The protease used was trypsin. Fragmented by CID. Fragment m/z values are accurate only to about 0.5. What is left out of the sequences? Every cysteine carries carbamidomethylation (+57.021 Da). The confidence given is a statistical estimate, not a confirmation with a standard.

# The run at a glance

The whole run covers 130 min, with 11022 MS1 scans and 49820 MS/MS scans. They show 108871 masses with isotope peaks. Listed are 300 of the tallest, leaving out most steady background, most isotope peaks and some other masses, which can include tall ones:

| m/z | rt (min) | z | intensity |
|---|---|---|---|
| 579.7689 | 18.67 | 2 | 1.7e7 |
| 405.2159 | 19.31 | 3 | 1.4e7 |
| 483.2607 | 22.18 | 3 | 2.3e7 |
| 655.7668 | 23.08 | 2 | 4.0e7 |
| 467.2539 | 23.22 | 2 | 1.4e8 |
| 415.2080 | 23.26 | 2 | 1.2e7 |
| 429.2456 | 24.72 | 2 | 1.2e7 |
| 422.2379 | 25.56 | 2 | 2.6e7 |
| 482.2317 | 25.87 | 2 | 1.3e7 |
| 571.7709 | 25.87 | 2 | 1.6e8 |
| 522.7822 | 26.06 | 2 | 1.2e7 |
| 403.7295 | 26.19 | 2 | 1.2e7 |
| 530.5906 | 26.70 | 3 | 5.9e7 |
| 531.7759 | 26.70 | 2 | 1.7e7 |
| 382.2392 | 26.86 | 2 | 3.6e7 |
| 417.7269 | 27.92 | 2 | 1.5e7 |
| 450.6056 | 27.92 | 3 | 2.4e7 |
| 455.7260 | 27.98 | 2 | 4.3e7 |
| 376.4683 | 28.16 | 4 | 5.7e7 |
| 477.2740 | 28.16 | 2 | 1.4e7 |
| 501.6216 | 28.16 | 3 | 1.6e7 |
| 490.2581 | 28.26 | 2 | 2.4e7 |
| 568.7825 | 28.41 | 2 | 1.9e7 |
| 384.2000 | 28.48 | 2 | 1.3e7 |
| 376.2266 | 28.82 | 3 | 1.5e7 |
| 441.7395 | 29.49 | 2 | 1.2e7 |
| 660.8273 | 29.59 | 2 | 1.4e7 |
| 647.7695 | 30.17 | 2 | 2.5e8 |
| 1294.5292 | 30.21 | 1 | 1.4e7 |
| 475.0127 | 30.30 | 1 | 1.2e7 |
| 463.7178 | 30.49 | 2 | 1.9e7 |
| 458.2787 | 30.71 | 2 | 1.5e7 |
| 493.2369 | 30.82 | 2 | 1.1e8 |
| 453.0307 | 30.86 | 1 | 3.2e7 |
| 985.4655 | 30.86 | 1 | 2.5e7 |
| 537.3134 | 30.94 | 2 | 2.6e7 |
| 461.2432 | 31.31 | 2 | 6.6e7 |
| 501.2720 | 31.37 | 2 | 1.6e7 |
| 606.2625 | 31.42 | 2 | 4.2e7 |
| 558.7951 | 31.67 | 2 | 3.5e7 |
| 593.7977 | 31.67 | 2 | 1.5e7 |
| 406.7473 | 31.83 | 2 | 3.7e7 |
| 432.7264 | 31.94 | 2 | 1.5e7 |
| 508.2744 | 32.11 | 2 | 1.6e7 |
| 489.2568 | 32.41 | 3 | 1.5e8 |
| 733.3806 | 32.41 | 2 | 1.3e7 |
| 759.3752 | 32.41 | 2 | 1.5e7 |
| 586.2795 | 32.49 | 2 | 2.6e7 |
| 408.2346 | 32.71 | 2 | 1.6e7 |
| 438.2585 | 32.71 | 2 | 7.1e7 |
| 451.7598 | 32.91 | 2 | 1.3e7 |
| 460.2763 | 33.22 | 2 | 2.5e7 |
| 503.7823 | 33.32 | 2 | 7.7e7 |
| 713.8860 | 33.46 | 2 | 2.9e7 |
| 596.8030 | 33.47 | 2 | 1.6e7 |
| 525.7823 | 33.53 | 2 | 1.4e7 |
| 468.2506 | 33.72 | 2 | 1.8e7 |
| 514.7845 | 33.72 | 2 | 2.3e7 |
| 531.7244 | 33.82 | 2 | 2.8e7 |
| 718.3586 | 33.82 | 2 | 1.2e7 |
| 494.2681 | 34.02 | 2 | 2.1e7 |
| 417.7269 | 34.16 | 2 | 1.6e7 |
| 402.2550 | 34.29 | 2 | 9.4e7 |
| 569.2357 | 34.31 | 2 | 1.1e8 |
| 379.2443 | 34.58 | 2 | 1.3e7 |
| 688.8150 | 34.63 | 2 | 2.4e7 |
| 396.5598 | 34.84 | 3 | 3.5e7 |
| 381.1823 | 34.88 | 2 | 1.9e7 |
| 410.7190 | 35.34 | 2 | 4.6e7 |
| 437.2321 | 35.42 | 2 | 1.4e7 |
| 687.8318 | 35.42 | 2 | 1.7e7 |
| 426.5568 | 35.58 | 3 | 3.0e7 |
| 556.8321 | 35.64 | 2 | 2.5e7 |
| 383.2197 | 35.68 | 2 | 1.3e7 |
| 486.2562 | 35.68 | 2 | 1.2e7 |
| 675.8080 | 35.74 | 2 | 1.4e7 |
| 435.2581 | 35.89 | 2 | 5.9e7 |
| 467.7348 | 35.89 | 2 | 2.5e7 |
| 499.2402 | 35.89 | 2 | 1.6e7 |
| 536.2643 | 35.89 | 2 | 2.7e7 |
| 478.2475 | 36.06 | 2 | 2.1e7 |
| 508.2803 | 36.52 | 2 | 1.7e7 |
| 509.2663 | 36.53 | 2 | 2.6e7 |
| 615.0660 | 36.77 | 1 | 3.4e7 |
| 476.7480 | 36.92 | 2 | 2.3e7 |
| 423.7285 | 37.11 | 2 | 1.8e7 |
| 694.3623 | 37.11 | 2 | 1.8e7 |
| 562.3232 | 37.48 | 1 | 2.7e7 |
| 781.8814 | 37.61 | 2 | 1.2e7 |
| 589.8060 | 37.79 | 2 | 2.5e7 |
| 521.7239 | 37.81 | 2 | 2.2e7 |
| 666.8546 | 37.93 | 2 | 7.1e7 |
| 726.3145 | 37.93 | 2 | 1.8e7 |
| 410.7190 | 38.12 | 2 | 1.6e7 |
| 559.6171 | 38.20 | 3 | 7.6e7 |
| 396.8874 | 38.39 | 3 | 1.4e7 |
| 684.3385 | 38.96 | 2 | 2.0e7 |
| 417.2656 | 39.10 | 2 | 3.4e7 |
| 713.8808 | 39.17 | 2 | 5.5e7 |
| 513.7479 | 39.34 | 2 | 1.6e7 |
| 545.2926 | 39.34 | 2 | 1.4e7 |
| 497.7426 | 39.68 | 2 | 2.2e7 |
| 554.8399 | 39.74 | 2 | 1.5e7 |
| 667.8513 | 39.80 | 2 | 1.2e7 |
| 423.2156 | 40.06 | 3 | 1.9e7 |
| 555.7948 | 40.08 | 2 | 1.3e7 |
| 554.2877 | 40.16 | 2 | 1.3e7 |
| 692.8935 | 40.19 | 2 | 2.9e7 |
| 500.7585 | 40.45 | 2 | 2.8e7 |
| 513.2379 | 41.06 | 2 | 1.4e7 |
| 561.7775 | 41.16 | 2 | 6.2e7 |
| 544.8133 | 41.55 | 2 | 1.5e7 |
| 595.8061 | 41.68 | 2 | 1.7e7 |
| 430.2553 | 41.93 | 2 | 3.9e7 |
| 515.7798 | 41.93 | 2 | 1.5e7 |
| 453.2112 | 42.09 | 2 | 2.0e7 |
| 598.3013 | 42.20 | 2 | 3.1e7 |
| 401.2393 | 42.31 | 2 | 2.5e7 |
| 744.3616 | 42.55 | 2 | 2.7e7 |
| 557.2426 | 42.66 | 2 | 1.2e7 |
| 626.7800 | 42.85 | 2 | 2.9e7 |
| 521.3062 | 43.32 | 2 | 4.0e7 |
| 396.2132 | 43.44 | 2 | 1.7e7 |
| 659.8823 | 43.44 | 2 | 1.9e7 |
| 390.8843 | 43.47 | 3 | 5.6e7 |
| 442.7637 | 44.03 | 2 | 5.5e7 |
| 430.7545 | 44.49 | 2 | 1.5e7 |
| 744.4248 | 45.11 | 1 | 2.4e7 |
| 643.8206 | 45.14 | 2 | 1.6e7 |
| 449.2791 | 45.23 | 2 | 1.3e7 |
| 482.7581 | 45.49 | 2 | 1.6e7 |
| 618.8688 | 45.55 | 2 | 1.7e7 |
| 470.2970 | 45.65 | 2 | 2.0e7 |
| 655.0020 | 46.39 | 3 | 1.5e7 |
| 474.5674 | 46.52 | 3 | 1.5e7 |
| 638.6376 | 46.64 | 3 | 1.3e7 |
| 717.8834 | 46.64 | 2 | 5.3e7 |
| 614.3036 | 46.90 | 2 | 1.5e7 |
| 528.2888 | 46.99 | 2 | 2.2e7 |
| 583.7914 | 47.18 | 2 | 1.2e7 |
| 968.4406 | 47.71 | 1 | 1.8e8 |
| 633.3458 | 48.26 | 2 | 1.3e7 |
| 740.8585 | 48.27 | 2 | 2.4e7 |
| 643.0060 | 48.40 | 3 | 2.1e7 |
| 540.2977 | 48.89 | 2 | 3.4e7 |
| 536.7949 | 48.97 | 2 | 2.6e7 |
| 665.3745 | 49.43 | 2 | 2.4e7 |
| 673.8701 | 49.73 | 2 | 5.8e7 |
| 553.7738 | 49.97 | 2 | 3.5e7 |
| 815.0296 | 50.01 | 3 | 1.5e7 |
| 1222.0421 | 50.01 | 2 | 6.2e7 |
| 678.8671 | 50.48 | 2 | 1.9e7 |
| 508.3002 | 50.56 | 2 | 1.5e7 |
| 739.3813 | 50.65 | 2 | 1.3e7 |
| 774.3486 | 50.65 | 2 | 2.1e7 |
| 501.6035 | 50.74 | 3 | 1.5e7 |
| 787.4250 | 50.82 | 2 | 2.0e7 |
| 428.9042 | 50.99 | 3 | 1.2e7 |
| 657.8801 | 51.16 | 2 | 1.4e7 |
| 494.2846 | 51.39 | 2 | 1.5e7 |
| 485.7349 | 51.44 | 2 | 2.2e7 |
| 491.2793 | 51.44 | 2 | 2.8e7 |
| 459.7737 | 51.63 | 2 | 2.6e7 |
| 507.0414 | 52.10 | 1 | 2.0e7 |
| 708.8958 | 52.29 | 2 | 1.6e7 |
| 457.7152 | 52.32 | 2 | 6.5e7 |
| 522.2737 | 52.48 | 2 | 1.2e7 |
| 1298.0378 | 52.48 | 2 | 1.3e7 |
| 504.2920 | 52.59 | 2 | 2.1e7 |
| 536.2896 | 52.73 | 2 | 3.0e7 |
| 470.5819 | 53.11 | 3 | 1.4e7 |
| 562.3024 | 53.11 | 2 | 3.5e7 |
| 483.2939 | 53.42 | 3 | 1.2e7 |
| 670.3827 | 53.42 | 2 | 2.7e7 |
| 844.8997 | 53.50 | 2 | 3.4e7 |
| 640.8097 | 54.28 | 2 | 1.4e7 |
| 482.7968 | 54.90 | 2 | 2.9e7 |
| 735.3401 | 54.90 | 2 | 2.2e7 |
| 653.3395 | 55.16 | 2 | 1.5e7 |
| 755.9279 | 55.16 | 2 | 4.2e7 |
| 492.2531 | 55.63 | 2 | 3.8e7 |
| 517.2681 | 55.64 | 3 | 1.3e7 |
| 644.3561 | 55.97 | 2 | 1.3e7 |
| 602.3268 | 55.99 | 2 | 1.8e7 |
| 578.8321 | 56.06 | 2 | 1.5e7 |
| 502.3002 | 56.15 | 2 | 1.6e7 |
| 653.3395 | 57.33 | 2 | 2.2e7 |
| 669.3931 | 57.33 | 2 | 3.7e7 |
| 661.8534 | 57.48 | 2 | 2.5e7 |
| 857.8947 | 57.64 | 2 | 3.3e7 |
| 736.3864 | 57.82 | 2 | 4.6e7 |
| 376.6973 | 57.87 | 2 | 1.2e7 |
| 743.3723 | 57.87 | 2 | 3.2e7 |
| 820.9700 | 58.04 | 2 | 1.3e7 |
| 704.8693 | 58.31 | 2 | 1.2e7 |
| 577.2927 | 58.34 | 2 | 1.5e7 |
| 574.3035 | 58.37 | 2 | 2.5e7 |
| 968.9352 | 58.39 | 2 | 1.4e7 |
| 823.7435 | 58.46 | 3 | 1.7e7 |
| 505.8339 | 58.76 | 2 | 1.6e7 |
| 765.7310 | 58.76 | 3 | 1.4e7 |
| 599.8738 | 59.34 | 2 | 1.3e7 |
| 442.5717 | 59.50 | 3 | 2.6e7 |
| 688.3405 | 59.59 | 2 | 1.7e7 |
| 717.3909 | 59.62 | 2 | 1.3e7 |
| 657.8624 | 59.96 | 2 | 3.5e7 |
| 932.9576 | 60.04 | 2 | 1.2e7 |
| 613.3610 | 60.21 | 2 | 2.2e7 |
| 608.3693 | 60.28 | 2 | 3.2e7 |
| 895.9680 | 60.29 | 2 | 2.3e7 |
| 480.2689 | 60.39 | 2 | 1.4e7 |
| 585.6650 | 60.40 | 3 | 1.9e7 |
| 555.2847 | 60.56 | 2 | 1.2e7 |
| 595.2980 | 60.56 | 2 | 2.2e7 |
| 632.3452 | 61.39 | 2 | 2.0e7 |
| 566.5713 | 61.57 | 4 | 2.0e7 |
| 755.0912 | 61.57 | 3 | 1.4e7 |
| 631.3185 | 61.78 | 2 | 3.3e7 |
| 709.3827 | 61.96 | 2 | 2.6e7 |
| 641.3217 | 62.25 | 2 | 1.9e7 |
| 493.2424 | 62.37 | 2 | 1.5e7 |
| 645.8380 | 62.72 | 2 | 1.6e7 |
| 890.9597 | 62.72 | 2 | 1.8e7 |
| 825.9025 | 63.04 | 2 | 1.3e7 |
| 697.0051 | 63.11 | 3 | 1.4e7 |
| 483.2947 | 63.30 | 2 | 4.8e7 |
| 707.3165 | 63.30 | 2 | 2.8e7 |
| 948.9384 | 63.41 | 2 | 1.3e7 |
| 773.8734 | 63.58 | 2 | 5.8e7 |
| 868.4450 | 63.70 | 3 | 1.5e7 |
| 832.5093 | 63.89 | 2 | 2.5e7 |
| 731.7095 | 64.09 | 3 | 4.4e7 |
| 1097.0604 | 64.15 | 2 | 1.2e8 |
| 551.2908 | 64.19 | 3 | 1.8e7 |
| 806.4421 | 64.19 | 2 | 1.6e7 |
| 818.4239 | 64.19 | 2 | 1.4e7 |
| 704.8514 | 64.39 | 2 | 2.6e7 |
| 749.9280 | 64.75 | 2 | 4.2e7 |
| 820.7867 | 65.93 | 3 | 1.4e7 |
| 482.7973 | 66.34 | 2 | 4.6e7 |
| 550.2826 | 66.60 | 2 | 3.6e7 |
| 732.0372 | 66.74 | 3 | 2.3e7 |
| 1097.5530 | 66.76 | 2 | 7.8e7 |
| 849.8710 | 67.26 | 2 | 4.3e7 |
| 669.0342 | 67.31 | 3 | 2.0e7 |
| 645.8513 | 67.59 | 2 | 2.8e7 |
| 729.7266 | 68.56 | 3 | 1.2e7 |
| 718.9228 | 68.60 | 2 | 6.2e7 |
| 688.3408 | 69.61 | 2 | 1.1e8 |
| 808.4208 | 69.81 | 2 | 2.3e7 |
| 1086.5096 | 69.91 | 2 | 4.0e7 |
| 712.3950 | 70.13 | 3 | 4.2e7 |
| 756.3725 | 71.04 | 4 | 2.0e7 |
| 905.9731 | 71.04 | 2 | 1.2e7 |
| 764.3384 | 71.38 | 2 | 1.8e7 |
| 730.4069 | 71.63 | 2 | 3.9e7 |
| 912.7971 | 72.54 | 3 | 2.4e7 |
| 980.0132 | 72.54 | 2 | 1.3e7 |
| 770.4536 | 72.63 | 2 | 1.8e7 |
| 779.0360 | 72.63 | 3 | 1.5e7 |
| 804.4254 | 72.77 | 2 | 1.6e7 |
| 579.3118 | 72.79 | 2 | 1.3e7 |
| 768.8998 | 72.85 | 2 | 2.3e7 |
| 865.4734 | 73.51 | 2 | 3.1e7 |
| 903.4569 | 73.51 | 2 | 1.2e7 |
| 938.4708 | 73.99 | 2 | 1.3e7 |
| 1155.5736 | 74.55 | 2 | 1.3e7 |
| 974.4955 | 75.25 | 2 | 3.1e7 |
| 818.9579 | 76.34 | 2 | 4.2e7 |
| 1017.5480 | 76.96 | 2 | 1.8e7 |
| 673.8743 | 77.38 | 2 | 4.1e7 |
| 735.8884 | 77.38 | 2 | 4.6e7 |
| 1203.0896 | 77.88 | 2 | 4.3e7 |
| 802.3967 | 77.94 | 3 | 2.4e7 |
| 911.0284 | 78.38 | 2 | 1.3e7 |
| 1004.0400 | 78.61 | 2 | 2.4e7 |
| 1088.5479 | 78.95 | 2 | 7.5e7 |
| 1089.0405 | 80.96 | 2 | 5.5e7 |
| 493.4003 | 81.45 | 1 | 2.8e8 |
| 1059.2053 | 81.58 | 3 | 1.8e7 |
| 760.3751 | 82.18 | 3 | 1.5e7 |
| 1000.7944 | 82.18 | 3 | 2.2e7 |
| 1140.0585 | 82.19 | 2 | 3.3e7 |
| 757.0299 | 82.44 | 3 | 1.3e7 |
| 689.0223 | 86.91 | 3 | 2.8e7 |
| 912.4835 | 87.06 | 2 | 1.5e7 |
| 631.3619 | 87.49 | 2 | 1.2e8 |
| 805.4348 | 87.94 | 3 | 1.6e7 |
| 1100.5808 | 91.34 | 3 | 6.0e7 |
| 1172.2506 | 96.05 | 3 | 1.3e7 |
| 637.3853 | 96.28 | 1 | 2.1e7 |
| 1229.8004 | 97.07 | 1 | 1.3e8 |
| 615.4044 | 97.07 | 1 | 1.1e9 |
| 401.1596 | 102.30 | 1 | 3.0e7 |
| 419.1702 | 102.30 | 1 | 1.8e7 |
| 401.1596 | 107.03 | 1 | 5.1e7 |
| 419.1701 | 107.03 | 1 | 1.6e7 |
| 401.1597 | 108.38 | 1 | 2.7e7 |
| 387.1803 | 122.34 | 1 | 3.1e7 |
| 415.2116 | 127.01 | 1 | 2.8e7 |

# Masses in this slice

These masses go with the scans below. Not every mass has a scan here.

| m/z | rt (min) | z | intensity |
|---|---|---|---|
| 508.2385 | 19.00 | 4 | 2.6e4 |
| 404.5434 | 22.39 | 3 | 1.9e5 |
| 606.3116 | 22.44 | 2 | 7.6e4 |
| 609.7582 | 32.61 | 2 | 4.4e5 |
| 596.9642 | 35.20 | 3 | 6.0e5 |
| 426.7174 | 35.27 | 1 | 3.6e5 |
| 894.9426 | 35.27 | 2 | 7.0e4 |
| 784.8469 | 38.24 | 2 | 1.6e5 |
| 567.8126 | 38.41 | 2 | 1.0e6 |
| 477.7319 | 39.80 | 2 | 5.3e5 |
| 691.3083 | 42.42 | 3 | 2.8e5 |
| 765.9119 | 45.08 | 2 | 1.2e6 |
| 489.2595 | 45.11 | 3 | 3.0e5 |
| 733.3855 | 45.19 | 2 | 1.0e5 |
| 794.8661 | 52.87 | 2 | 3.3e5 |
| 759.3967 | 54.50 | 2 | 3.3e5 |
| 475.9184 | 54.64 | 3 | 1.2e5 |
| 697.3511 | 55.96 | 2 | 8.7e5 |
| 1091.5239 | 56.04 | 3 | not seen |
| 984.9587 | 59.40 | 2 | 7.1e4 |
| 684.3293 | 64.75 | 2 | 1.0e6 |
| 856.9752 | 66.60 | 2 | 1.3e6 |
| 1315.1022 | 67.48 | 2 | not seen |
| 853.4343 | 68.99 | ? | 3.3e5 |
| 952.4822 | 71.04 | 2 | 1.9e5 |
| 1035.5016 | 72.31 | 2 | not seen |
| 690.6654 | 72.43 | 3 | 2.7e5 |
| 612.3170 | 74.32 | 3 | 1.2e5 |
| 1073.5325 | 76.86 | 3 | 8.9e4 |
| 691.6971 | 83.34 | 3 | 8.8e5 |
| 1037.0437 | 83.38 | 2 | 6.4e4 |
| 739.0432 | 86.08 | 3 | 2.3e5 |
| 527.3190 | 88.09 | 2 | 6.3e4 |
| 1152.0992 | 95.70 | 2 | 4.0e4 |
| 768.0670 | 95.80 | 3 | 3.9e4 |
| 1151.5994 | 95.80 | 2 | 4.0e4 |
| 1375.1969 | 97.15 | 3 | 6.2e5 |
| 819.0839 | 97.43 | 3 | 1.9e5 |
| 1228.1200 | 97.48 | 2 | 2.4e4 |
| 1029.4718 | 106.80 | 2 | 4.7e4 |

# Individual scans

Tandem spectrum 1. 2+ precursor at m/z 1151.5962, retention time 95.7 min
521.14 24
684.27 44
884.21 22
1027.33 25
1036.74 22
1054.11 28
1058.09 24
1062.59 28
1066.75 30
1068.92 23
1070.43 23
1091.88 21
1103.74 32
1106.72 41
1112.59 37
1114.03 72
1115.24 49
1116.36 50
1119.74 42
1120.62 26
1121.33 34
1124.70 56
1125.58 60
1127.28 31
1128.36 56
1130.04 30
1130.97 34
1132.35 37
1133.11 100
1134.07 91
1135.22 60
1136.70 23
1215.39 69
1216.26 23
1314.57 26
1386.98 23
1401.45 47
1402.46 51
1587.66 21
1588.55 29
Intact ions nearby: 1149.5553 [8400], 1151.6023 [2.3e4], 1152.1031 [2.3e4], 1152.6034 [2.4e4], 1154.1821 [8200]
Annotated peaks: y4 521.14, y5 +Y 684.27, y8 +ETL 1027.33, y10 +TS 1215.39, y11 +V 1314.57, y12 +S 1401.45, y13 +W 1587.66, b8-NH3 884.21, b10-NH3 1070.43, y10 M+1 1216.26, y12 M+1 1402.46
Top candidate: LFVGNLAWSVTSETLYQAFR
Probability correct: 0.90
Next best: -

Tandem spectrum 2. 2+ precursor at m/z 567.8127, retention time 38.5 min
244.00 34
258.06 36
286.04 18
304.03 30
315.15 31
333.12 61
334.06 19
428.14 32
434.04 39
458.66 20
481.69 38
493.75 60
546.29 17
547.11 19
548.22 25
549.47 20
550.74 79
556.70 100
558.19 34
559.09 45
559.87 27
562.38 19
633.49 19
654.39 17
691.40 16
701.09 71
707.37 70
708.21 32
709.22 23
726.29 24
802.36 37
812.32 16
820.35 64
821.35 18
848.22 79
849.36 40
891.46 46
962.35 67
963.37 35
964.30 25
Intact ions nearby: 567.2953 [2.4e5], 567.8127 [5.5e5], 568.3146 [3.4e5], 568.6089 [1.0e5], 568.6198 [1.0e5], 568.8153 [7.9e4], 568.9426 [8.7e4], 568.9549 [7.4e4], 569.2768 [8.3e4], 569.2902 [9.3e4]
Annotated peaks: y3 +SVK 333.12, y4 +T 434.04, y5 +L 547.11, y6 +C 707.37, y7 +L 820.35, y8 +A 891.46, y9 +A 962.35, y9^2+ 481.69, b3 +TAA 244.00, b4 +A 315.15, b5 +L 428.14, b7 +CL 701.09, b8 +T 802.36, p-H2O^2+ 559.09, y6 M+1 708.21, y7 M+1 821.35, y9 M+1 963.37
Top candidate: TAAALCLTSVK
Probability correct: 0.99
Next best: -

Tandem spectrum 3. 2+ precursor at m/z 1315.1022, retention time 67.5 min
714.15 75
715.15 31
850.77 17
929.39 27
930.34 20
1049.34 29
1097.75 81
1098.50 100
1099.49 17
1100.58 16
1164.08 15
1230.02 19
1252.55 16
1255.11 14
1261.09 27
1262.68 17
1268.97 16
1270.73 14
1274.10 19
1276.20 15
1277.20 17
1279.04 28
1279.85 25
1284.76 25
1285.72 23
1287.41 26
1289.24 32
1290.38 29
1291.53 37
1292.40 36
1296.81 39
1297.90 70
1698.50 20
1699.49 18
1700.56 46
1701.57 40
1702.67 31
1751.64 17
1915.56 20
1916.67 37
Annotated peaks: no assignments
Top candidate: no peptide assigned

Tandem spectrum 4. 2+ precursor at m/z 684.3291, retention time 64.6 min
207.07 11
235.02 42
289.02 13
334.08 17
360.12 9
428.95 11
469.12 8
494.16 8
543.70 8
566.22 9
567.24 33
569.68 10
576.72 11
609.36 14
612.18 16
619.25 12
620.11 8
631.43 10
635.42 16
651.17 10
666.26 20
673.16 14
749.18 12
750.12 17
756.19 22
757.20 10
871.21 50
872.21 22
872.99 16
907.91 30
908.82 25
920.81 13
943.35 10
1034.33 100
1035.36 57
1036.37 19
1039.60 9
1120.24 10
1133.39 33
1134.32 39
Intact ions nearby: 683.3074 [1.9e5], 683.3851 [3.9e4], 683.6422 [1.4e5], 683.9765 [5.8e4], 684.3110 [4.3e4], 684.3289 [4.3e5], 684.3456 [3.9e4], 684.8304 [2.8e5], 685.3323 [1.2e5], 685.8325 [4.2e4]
Annotated peaks: y4 494.16, y5 +D 609.36, y6 +F 756.19, y7 +D 871.21, y8 +Y 1034.33, y9 +V 1133.39, y9^2+ 567.24, b2 +YA 235.02, b3 +V 334.08, b5 +YD 612.18, b9 1120.24, a2 207.07, a4 469.12, y6 M+1 757.20, y7 M+1 872.21, y8 M+1 1035.36
Top candidate: YAVYDFDFVTK
Probability correct: 0.99
Next best: -

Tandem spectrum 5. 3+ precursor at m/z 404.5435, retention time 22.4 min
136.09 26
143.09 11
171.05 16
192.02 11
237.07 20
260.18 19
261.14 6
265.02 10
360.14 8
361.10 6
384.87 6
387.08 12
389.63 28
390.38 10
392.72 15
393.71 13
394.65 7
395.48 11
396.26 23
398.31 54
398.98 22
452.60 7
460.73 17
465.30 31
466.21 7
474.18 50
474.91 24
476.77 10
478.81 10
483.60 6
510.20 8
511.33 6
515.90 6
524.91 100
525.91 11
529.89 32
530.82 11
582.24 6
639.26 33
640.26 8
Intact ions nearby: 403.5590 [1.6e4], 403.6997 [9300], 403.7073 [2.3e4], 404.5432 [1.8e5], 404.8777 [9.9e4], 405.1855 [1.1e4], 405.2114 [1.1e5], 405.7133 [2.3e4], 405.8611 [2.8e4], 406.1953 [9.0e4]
Annotated peaks: y2 +LK 260.18, y6^2+ 360.14, y8^2+ +EV 474.18, y9^2+ +T 524.91, b2 +YT 265.02, b8^2+ 476.77, y9-H2O^2+ 515.90, a2 237.07, Y immonium 136.09
Top candidate: YTEVSKDELK
Probability correct: 0.99
Next best: -

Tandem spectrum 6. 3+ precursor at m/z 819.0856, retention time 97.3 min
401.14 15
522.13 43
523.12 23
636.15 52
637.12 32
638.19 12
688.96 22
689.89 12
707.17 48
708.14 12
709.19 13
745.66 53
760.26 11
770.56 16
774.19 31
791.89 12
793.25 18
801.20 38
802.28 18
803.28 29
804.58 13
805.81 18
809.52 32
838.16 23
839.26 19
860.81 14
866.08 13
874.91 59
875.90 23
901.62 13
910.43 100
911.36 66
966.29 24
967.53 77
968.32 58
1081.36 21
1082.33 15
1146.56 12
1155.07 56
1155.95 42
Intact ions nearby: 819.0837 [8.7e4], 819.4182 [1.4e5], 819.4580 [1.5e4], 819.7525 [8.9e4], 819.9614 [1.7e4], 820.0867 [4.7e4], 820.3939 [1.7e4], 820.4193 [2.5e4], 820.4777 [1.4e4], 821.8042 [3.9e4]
Annotated peaks: y4 522.13, y5 +N 636.15, y6 +A 707.17, y7 +M 838.16, y9 +GA 966.29, b13^2+ 688.96, b14^2+ +L 745.66, b15^2+ +G 774.19, b16^2+ +A 809.52, b18^2+ +MA 910.43, b19^2+ +N 967.53, b21^2+ +PM 1081.36, b22^2+ +F 1155.07, b8-H2O 803.28, a8 793.25, b17^2+ or y16^2+ 874.91
Top candidate: SGLDPHTLLDVLDLGAMANPMFK
Probability correct: 0.99
Next best: -

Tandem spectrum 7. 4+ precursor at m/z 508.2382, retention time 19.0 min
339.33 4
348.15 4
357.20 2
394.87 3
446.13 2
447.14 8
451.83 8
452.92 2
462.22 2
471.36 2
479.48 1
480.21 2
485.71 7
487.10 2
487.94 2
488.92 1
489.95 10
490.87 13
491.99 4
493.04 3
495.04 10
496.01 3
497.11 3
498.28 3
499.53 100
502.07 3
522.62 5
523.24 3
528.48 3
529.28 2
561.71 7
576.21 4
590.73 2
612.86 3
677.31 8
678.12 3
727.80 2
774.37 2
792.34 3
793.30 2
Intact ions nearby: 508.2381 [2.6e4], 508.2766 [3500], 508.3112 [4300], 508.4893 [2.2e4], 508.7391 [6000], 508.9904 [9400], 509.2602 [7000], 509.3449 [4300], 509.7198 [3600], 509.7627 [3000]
Annotated peaks: no assignments
Top candidate: none found

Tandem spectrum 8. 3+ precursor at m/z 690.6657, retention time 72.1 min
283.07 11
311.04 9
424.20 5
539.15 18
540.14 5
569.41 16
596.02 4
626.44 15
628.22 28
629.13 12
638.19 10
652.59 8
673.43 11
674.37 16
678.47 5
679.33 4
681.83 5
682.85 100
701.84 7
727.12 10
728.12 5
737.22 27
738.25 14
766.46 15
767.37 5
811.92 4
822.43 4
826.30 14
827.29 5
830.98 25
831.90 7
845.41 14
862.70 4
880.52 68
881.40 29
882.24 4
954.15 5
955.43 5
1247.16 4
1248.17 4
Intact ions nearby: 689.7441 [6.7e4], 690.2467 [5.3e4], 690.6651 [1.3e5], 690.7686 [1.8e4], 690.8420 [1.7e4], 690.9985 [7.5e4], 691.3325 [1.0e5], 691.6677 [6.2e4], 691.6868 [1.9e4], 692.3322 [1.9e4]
Annotated peaks: y10^2+ 596.02, y11^2+ +I 652.59, y12^2+ +V 701.84, y13^2+ +E 766.46, y14^2+ +E 830.98, y16^2+ +FV 954.15, b2 +YF 311.04, b4 +VE 539.15, a2 283.07, y15^2+ or b7 880.52
Top candidate: YFVEEVITGFDETDLHR
Probability correct: 0.99
Next best: -

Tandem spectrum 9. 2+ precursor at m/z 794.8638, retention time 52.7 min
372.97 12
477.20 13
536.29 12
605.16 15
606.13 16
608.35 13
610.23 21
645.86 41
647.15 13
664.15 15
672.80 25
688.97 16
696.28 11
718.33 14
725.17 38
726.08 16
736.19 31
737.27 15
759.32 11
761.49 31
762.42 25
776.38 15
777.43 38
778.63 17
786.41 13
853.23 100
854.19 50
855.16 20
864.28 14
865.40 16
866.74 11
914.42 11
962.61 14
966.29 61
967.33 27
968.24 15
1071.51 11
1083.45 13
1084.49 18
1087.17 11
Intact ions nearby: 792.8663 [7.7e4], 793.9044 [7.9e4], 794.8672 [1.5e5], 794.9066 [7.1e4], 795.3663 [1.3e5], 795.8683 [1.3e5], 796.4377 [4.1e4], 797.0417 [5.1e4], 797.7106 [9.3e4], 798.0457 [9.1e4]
Annotated peaks: y4 610.23, y5 +D 725.17, y7 +GA 853.23, y8 +L 966.29, y11^2+ +QSY 672.80, b3 +MLQ 372.97, b6 +SYL 736.19, b8 +GA 864.28, b5-H2O 605.16, b5-NH3 606.13, b6-H2O 718.33, y5 M+1 726.08, b6 M+1 737.27, y7 M+1 854.19, y8 M+1 967.33
Top candidate: MLQSYLGADCFQR
Probability correct: 0.98
Next best: -

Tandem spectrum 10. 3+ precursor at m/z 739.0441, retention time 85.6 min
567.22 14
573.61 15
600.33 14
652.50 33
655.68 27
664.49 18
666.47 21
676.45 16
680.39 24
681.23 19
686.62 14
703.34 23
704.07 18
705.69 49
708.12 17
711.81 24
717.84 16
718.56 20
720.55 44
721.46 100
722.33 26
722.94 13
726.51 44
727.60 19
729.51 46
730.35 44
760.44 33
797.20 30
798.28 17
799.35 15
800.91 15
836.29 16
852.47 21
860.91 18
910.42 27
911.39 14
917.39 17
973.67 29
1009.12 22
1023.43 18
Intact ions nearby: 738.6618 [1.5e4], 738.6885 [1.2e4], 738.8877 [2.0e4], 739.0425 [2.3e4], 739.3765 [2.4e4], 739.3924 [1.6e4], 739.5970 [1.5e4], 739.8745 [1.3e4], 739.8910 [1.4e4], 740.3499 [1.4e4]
Annotated peaks: y9^2+ 573.61, y12^2+ +FQV 760.44, y14^2+ +AI 852.47, y16^2+ +NQ 973.67, y17^2+ +A 1009.12, y18^3+ +P 705.69, b11^2+ 600.33
Top candidate: TPANQAIFQVESEVEHIFR
Probability correct: 0.90
Next best: -

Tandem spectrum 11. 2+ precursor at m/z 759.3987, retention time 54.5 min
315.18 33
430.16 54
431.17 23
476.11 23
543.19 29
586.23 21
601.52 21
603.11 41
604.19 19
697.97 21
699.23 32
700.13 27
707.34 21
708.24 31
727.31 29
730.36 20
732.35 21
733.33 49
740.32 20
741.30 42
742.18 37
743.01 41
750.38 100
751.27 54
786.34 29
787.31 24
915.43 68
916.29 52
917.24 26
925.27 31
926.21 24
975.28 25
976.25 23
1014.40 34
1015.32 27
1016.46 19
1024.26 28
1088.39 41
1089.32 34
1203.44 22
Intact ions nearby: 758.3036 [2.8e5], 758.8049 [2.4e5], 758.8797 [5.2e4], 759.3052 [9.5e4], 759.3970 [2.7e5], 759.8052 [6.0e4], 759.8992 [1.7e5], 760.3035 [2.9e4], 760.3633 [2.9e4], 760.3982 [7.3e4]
Annotated peaks: y3 +PAK 315.18, y4 +D 430.16, y5 +I 543.19, y7 +GV 699.23, y8 +S 786.34, y9 +E 915.43, y10 +V 1014.40, b5 603.11, b6 +E 732.35, b9 +SGV 975.28, b10 +I 1088.39, b11 +D 1203.44, b5-NH3 586.23, a4 476.11, p-H2O^2+ 750.38, b5 M+1 604.19, y10 M+1 1015.32, b10 M+1 1089.32
Top candidate: FENLVESGVIDPAK
Probability correct: 0.99
Next best: -

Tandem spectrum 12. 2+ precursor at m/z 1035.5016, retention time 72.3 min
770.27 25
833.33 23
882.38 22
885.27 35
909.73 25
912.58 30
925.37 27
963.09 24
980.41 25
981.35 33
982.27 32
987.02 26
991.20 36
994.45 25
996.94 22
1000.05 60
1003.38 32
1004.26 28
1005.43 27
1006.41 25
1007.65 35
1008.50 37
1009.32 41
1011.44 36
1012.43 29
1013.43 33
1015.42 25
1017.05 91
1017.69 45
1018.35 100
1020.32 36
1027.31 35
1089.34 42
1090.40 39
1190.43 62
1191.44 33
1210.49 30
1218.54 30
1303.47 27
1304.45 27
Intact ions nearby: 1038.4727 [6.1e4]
Annotated peaks: y6 770.27, y7 +D 885.27, y9 +GF 1089.34, y10 +T 1190.43, y11 +I 1303.47, b8 981.35, y8-NH3 1015.42, y10 M+1 1191.44, y11 M+1 1304.45
Top candidate: YFVEEVITGFDETDLHR
Probability correct: 0.90
Next best: -

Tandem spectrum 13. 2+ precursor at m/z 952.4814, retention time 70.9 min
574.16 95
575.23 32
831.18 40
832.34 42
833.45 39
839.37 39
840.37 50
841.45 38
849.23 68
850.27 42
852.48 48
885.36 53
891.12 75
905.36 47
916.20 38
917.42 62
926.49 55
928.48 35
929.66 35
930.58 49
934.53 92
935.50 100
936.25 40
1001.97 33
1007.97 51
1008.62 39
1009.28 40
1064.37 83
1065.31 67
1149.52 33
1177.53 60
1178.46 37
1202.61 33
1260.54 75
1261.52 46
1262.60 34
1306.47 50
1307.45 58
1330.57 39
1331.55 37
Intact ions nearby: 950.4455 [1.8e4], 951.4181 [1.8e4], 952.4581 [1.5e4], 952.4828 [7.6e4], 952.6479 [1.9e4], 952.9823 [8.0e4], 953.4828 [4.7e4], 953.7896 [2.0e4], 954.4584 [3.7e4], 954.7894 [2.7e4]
Annotated peaks: y6 574.16, y8 +FQ 849.23, y10 +SQ 1064.37, y11 +L 1177.53, y12 +E 1306.47, b8 840.37, b11 +SQF 1202.61, b12 +Q 1330.57, y6 M+1 575.23, y8 M+1 850.27, y10 M+1 1065.31, y11 M+1 1178.46, b12 M+1 1331.55
Top candidate: WGGALIELSQFQGPADSK
Probability correct: 0.90
Next best: -

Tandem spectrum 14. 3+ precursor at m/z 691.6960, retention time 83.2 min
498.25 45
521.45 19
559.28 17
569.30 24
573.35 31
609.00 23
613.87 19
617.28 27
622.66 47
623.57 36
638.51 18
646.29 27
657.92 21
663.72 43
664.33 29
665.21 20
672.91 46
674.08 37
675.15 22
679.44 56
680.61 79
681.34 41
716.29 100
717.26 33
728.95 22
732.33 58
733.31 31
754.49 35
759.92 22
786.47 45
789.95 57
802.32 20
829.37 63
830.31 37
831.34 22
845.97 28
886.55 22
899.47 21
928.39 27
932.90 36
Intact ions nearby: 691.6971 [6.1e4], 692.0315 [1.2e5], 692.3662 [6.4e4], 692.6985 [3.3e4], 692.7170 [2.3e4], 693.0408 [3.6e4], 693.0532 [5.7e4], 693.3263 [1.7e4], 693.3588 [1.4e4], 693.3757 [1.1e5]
Annotated peaks: y5 617.28, y6 +V 716.29, y7 +I 829.37, y8 +V 928.39, b10^2+ 573.35, b11^2+ +V 622.66, b12^2+ +I 679.44, b13^2+ +V 728.95, b14^2+ +D 786.47, b16^2+ +LL 899.47, b11-H2O^2+ 613.87, y6 M+1 717.26, y7 M+1 830.31
Top candidate: LDDKWIGDSDVIVDLLEK
Probability correct: 0.90
Next best: -

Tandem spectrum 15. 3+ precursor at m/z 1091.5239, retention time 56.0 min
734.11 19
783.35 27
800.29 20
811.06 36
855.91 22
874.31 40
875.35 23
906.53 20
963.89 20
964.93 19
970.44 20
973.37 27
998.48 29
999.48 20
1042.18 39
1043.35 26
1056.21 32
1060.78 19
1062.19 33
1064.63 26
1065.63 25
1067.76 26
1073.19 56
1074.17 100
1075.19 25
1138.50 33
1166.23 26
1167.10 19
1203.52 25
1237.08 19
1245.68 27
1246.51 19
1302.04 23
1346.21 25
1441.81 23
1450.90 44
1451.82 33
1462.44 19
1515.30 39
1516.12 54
Annotated peaks: y8 874.31, y9 +V 973.37, y21^2+ 1138.50, y23^2+ +SK 1245.68, y24^2+ +I 1302.04, b8 783.35, b10 +SK 998.48, b18^2+ 906.53, b19^2+ +D 963.89, b28^2+ 1450.90, b29^2+ +E 1515.30, b28-H2O^2+ 1441.81, a10 970.44, y8 M+1 875.35, b10 M+1 999.48
Top candidate: APDLSSVISKPETSAVTQDDEEVDETGVEPK
Probability correct: 0.90
Next best: -

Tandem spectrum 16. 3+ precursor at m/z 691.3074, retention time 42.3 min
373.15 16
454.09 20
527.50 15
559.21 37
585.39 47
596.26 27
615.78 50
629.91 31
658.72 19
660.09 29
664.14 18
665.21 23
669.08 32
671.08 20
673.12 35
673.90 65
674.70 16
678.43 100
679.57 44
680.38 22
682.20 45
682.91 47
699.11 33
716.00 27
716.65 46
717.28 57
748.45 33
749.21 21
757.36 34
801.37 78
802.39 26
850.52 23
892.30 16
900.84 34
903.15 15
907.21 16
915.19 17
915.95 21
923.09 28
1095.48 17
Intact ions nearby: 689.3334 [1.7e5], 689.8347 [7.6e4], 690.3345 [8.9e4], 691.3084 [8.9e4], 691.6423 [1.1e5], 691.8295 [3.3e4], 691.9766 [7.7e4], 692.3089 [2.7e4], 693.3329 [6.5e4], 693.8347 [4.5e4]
Annotated peaks: y3 +TPR 373.15, y5 +GE 559.21, y6 +T 660.09, y7 +G 717.28, y8 +W 903.15, b10 907.21, b10^2+ 454.09, b11^2+ +F 527.50, b12^2+ +D 585.39, b13^2+ +W 678.43, b15^2+ +GT 757.36, b17^2+ +GE 850.52, b18^2+ +T 900.84, b15-H2O^2+ 748.45
Top candidate: SHPGGPSASEFDWGTGETPR
Probability correct: 0.90
Next best: -

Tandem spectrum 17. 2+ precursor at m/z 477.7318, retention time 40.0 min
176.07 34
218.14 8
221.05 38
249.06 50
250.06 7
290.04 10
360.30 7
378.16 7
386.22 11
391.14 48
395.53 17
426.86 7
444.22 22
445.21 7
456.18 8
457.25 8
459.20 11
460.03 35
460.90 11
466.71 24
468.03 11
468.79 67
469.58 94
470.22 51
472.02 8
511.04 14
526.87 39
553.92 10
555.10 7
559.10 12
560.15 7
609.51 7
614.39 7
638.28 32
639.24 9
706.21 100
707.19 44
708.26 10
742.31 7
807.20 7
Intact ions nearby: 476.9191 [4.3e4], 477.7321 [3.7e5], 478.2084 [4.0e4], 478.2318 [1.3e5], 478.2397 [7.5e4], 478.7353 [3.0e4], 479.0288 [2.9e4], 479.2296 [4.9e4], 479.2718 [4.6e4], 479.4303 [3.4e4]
Annotated peaks: y2 +AK 218.14, y4 +PE 444.22, y5 +D 559.10, y6 +F 706.21, y7 +T 807.20, b2 +FT 249.06, b4 +FD 511.04, b3-H2O 378.16, a2 221.05, p-H2O^2+ 468.79, p-NH3^2+ 469.58, y4 M+1 445.21, y6 M+1 707.19
Top candidate: FTFDPEAK
Probability correct: 0.99
Next best: -

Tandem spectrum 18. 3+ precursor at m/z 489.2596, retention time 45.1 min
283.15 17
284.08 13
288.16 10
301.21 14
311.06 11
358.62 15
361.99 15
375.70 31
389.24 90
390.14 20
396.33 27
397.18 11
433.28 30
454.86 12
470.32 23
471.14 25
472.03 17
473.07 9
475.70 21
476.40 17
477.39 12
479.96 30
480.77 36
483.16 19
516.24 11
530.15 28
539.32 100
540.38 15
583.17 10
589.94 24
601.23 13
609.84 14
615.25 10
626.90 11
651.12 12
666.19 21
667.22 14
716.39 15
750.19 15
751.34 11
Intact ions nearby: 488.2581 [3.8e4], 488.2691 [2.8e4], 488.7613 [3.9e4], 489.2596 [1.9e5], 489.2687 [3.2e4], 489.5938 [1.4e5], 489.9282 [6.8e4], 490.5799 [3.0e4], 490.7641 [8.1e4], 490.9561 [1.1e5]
Annotated peaks: y2 +IR 288.16, y3 +T 389.24, y5 +LV 601.23, y6 +D 716.39, y6^2+ 358.62, b5 651.12, b6 +V 750.19, b6^2+ 375.70, b7^2+ +D 433.28, b9^2+ +LV 539.32, b10^2+ +T 589.94, y4-H2O 470.32, b8-H2O^2+ 480.77, y3 M+1 390.14
Top candidate: TRYDDVDLVTIR
Probability correct: 0.90
Next best: -

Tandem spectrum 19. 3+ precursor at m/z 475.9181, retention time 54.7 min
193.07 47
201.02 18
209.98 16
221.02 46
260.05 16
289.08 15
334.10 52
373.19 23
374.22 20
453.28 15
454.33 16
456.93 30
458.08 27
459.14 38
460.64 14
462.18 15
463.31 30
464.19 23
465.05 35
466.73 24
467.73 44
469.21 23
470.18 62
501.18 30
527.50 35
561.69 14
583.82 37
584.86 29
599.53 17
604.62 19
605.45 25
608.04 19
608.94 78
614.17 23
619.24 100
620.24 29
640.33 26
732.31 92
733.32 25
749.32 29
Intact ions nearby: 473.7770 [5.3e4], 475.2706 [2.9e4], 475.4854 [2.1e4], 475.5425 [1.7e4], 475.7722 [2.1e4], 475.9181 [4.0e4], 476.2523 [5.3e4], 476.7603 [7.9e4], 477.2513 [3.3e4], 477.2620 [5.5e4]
Annotated peaks: y4 501.18, y7^2+ +DYH 459.14, b8^2+ 463.31, b11^2+ +QII 640.33, b8-H2O^2+ 454.33, b3 or y2 260.05, y3 or b4 373.19, y8^2+ or b9^2+ 527.50, y9^2+ or b10^2+ 583.82, p-H2O^3+ 470.18
Top candidate: AMGLHDYHQIIK
Probability correct: 0.35
Next best: other 0.65

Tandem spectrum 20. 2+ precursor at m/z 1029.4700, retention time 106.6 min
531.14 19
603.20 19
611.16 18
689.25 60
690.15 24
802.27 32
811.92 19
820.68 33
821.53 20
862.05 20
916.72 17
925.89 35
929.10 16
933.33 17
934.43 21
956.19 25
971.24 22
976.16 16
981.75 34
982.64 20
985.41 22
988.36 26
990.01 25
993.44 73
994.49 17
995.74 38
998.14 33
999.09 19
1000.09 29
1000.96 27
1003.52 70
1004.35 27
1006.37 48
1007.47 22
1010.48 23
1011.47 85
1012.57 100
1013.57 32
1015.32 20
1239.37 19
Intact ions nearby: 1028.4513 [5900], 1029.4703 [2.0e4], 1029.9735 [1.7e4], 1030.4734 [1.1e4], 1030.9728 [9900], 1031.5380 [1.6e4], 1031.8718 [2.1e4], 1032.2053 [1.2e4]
Annotated peaks: y6 689.25, y7 +L 802.27, y8 +M 933.33, b4 531.14, b8-H2O 1006.37, b10-NH3 1239.37, y6 M+1 690.15, b8-H2O M+1 1007.47
Top candidate: [+42.0106]-MEDLMSQFTMLSDQALR
Probability correct: 0.90
Next best: -

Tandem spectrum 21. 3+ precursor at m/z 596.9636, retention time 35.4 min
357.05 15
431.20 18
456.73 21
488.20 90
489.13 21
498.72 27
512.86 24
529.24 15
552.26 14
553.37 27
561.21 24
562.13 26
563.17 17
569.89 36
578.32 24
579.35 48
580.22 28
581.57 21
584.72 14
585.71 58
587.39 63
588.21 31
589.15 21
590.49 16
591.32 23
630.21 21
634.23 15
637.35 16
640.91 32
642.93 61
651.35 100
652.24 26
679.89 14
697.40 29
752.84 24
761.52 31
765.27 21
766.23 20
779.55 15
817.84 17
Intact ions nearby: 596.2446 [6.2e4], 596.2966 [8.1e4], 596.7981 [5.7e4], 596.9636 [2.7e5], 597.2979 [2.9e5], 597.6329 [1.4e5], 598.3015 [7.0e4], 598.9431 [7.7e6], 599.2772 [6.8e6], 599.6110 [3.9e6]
Annotated peaks: y4 431.20, y5 +G 488.20, y7 +NY 765.27, y10^2+ +HNY 590.49, y11^2+ +T 640.91, y12^2+ +L 697.40, y13^2+ +Q 761.52, y14^2+ +I 817.84, b9^2+ 512.86, b10^2+ +N 569.89, b12^2+ +YG 679.89, b14^2+ +QA 779.55, y6-NH3 634.23, y6 or b11^2+ 651.35, y5 M+1 489.13
Top candidate: GPIQLTHNYNYGQAGR
Probability correct: 0.99
Next best: -

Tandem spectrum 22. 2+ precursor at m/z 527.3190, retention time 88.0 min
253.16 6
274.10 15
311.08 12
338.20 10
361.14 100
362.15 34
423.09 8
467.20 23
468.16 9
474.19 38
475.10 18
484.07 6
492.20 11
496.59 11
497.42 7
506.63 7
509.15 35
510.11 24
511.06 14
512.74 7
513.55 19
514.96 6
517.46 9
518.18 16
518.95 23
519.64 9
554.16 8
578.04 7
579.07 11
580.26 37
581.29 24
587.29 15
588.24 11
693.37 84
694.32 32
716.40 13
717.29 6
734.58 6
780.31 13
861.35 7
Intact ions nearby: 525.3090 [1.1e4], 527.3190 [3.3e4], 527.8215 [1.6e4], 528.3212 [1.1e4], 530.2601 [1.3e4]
Annotated peaks: y2 +VR 274.10, y3 +S 361.14, y4 +L 474.19, y5 +L 587.29, y6 +E 716.40, b3 +[-17.0265]-QLI 338.20, b4 +E 467.20, b5 +L 580.26, b6 +L 693.37, b7 +S 780.31, b8-H2O 861.35, p-H2O^2+ 518.18, y3 M+1 362.15, b4 M+1 468.16, b6 M+1 694.32, y6 M+1 717.29
Top candidate: [-17.0265]-QLIELLSVR
Probability correct: 0.99
Next best: -

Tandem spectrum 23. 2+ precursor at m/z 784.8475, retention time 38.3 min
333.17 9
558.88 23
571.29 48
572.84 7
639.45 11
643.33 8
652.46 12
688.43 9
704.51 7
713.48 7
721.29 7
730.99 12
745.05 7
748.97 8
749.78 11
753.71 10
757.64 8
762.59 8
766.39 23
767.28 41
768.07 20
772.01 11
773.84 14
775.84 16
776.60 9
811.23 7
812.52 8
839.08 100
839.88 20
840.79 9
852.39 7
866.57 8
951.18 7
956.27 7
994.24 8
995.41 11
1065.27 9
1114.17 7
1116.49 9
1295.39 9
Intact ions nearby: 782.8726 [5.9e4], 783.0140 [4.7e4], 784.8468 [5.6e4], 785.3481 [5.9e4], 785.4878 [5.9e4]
Annotated peaks: y3 +TGR 333.17, y8 994.24, y9 +A 1065.27, y11 +TE 1295.39, p-H2O^2+ 775.84
Top candidate: LCTEAQECMLTGR
Probability correct: 0.90
Next best: -

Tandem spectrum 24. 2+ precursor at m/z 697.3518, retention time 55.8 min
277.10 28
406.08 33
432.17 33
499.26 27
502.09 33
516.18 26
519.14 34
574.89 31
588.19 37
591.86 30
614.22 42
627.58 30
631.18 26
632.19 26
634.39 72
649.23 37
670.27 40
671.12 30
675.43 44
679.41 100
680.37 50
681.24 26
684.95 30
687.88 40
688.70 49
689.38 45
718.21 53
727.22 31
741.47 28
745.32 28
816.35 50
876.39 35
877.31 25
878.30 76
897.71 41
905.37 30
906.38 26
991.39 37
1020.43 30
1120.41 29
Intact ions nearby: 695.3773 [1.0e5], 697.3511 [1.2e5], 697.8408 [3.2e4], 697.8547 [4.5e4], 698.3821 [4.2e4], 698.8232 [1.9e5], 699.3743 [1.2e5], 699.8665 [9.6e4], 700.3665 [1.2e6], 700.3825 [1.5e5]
Annotated peaks: y4 502.09, y5 +F 649.23, y8 +GGL 876.39, b7 632.19, b10 +LFQ 1020.43, y5-H2O 631.18, b8-H2O 727.22, b8 or y6-NH3 745.32, p-H2O^2+ 687.88, y8 M+1 877.31
Top candidate: DIDSSGGLFQINK
Probability correct: 0.99
Next best: -

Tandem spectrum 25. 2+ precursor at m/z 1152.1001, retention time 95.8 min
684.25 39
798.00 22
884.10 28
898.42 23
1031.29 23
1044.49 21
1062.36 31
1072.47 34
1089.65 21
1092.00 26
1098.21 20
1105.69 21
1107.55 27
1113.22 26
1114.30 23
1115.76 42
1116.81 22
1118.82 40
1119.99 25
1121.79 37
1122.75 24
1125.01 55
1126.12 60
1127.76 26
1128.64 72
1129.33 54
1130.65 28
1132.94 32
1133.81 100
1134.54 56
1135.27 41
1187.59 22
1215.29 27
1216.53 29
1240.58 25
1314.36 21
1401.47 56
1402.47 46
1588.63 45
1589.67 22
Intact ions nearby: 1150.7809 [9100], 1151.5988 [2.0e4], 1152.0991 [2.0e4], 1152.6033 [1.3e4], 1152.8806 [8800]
Annotated peaks: y5 684.25, y7 +TL 898.42, y10 +TSE 1215.29, y11 +V 1314.36, y12 +S 1401.47, b8-NH3 884.10, y12 M+1 1402.47
Top candidate: LFVGNLAWSVTSETLYQAFR as its M+1 isotope
Probability correct: 0.70
Next best: other 0.30

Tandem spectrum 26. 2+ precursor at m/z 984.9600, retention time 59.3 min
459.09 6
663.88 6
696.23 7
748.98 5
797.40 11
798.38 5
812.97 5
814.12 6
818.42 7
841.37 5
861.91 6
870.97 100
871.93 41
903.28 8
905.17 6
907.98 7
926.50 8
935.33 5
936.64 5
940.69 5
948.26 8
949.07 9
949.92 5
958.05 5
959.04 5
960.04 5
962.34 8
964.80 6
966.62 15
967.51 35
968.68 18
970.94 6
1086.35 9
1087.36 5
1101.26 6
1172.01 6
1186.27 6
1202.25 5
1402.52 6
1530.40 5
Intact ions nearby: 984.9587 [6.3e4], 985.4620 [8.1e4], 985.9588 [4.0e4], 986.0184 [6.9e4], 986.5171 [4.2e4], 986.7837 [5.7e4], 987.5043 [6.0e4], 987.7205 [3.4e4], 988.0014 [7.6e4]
Annotated peaks: y6 696.23, y7 +T 797.40, y8 +E 926.50, y9 +C 1086.35, y15^2+ 870.97, y7 M+1 798.38, y9 M+1 1087.36
Top candidate: EVPISEEVCETSFDISK
Probability correct: 0.90
Next best: -

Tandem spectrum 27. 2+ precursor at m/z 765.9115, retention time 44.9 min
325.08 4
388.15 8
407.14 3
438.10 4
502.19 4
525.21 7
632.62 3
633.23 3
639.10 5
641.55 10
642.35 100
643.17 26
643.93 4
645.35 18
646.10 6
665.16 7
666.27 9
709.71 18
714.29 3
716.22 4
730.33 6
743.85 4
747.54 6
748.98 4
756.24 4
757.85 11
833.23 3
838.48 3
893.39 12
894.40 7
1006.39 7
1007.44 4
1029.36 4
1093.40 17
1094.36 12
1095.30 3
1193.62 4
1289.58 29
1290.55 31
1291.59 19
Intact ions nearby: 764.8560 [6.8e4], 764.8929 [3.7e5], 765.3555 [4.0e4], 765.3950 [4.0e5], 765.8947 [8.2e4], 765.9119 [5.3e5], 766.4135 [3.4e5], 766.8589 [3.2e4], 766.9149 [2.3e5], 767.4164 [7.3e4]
Annotated peaks: y4 388.15, y5 +N 502.19, y6 +Y 665.16, y8 +EV 893.39, y9 +I 1006.39, y10 +S 1093.40, y12 +PV 1289.58, y12^2+ 645.35, y13^2+ +K 709.71, b5 525.21, b9 1029.36, a8 838.48, p-NH3^2+ 757.85, y8 M+1 894.40, y9 M+1 1007.44, y10 M+1 1094.36
Top candidate: [+42.0106]-AKPVSIEVYNPSGK
Probability correct: 0.99
Next best: -

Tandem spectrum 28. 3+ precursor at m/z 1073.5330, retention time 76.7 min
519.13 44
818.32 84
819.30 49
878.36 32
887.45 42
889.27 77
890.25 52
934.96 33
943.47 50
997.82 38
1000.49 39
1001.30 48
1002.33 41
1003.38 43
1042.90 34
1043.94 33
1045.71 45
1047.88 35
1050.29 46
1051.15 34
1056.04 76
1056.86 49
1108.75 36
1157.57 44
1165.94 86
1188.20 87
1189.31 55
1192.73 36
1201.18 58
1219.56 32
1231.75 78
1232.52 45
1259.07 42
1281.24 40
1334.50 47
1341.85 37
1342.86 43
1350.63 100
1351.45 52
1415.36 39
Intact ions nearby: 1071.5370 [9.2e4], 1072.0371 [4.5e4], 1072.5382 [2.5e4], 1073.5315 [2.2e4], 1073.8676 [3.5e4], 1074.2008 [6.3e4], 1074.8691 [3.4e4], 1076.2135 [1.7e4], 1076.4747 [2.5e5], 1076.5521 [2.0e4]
Annotated peaks: y4 519.13, y7 +DAI 818.32, y8 +A 889.27, b17^2+ 943.47, b18^2+ +D 1001.30, b21^2+ +SEI 1165.94, b22^2+ +A 1201.18, b23^2+ +D 1259.07, b25^2+ +AI 1350.63, b26^2+ +E 1415.36, y7 M+1 819.30, y8 M+1 890.25
Top candidate: NQQVHTNGPVLDDQILLDSEIADAIENEK
Probability correct: 0.90
Next best: -

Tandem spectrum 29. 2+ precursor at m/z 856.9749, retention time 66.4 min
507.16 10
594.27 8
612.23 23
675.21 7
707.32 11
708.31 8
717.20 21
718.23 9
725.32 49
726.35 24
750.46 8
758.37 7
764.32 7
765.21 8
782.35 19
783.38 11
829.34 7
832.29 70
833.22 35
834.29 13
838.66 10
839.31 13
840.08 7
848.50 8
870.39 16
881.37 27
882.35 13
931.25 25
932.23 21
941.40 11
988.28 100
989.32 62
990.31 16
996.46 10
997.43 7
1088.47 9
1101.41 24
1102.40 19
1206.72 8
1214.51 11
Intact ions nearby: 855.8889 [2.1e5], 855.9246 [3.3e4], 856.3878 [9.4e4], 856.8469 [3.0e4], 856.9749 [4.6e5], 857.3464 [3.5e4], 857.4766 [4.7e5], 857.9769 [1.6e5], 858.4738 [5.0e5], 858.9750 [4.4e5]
Annotated peaks: y5 507.16, y7 +PI 717.20, y8 +D 832.29, y9 +V 931.25, y10 +G 988.28, y11 +I 1101.41, y12 +L 1214.51, b6 612.23, b7 +I 725.32, b8 +G 782.35, b9 +V 881.37, b10 +D 996.46, b12 +PI 1206.72, b6-H2O 594.27, b7-H2O 707.32, b8-H2O 764.32, y7 M+1 718.23, b7 M+1 726.35, b8 M+1 783.38, y8 M+1 833.22, b9 M+1 882.35, y10 M+1 989.32, b10 M+1 997.43, y11 M+1 1102.40
Top candidate: VQISALIGVDPIEGSSK
Probability correct: 0.90
Next best: -

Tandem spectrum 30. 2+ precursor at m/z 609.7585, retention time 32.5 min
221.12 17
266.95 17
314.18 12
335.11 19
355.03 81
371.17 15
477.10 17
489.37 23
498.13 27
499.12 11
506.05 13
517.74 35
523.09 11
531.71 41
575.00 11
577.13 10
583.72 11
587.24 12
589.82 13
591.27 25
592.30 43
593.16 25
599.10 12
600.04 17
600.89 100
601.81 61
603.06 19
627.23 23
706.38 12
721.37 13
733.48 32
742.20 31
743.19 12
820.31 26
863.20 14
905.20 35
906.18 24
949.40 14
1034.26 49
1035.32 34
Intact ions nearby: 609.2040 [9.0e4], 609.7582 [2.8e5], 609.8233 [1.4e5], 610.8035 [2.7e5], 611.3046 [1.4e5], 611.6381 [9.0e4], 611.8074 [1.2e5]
Annotated peaks: y2 +CR 335.11, y3 +Y 498.13, y4 +E 627.23, y5 +D 742.20, y6 +Y 905.20, y7 +E 1034.26, y7^2+ 517.74, b3 +AIE 314.18, b4 +Y 477.10, b5 +D 592.30, b6 +E 721.37, p-H2O^2+ 600.89, y3 M+1 499.12, y5 M+1 743.19, y6 M+1 906.18, y7 M+1 1035.32
Top candidate: AIEYDEYCR
Probability correct: 0.99
Next best: -

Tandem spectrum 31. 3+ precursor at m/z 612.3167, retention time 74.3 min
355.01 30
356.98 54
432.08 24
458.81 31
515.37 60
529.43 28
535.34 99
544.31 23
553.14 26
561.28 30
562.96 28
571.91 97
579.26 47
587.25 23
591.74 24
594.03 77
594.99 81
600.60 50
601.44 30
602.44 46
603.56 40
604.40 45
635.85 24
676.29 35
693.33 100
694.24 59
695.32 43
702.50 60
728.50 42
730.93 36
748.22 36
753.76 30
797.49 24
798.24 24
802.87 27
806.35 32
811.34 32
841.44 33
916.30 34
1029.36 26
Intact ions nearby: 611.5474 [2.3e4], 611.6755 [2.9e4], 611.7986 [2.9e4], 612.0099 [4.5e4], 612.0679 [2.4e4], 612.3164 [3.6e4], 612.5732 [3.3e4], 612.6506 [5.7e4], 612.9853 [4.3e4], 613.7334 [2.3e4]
Annotated peaks: y3 +EQR 432.08, y4 +F 579.26, y5 +N 693.33, y6 +I 806.35, b9^2+ 458.81, b10 +L 1029.36, b10^2+ 515.37, b11^2+ +I 571.91, b13^2+ +NF 702.50, b11-H2O^2+ 562.96, y5 M+1 694.24
Top candidate: IEGPAAYDVLINFEQR
Probability correct: 0.90
Next best: -

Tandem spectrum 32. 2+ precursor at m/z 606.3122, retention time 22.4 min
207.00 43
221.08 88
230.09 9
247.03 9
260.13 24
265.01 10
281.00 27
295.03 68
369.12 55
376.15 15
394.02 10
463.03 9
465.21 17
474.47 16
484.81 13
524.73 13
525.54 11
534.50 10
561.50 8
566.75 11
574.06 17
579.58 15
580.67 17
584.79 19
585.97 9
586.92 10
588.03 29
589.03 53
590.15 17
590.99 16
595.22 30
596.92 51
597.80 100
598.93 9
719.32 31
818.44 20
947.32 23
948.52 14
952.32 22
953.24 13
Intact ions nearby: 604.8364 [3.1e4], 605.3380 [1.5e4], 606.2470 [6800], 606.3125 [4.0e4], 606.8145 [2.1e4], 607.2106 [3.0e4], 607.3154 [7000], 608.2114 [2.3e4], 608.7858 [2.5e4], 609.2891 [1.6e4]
The same neutral mass as scan 5, at another charge and at about the same time. Shared peaks include that scan's b2, y2 and y8^2+.
Annotated peaks: y2 +LK 260.13, y6 719.32, y7 +V 818.44, y8 +E 947.32, y8^2+ 474.47, b2 +YT 265.01, b3 +E 394.02, b8 952.32, b2-H2O 247.03, b3-H2O 376.15, a4 465.21, p-H2O^2+ 596.92, b8 M+1 953.24
Top candidate: YTEVSKDELK
Probability correct: 0.99
Next best: -

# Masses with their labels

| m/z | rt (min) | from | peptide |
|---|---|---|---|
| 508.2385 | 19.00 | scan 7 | unassigned |
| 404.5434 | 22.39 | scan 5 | YTEVSKDELK |
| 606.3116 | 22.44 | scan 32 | YTEVSKDELK |
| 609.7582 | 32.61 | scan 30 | AIEYDEYCR |
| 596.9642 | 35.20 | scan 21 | GPIQLTHNYNYGQAGR |
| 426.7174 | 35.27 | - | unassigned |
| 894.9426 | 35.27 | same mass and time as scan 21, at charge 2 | GPIQLTHNYNYGQAGR |
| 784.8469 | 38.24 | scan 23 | LCTEAQECMLTGR |
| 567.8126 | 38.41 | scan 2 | TAAALCLTSVK |
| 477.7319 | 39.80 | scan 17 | FTFDPEAK |
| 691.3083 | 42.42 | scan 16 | SHPGGPSASEFDWGTGETPR |
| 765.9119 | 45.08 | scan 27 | [+42.0106]-AKPVSIEVYNPSGK |
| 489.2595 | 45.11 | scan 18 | TRYDDVDLVTIR |
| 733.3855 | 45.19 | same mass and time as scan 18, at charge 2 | TRYDDVDLVTIR |
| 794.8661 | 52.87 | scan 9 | MLQSYLGADCFQR |
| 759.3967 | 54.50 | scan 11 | FENLVESGVIDPAK |
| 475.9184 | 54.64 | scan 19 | AMGLHDYHQIIK (only a guess) |
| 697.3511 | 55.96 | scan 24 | DIDSSGGLFQINK |
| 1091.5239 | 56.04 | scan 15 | APDLSSVISKPETSAVTQDDEEVDETGVEPK |
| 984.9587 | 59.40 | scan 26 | EVPISEEVCETSFDISK |
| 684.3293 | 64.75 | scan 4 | YAVYDFDFVTK |
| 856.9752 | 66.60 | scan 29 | VQISALIGVDPIEGSSK |
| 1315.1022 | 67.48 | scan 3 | unassigned |
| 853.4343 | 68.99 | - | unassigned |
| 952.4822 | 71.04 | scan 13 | WGGALIELSQFQGPADSK |
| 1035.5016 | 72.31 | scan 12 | YFVEEVITGFDETDLHR |
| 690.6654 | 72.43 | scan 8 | YFVEEVITGFDETDLHR |
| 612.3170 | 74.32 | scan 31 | IEGPAAYDVLINFEQR |
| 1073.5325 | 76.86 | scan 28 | NQQVHTNGPVLDDQILLDSEIADAIENEK |
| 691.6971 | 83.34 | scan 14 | LDDKWIGDSDVIVDLLEK |
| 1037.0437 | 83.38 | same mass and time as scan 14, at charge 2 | LDDKWIGDSDVIVDLLEK |
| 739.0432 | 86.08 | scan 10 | TPANQAIFQVESEVEHIFR |
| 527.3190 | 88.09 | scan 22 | [-17.0265]-QLIELLSVR |
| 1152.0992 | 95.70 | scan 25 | LFVGNLAWSVTSETLYQAFR as its M+1 isotope (uncertain) |
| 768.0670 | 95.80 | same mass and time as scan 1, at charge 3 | LFVGNLAWSVTSETLYQAFR |
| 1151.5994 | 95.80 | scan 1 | LFVGNLAWSVTSETLYQAFR |
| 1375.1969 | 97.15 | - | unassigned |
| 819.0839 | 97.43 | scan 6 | SGLDPHTLLDVLDLGAMANPMFK |
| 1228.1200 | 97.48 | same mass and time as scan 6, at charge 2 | SGLDPHTLLDVLDLGAMANPMFK |
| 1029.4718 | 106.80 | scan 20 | [+42.0106]-MEDLMSQFTMLSDQALR |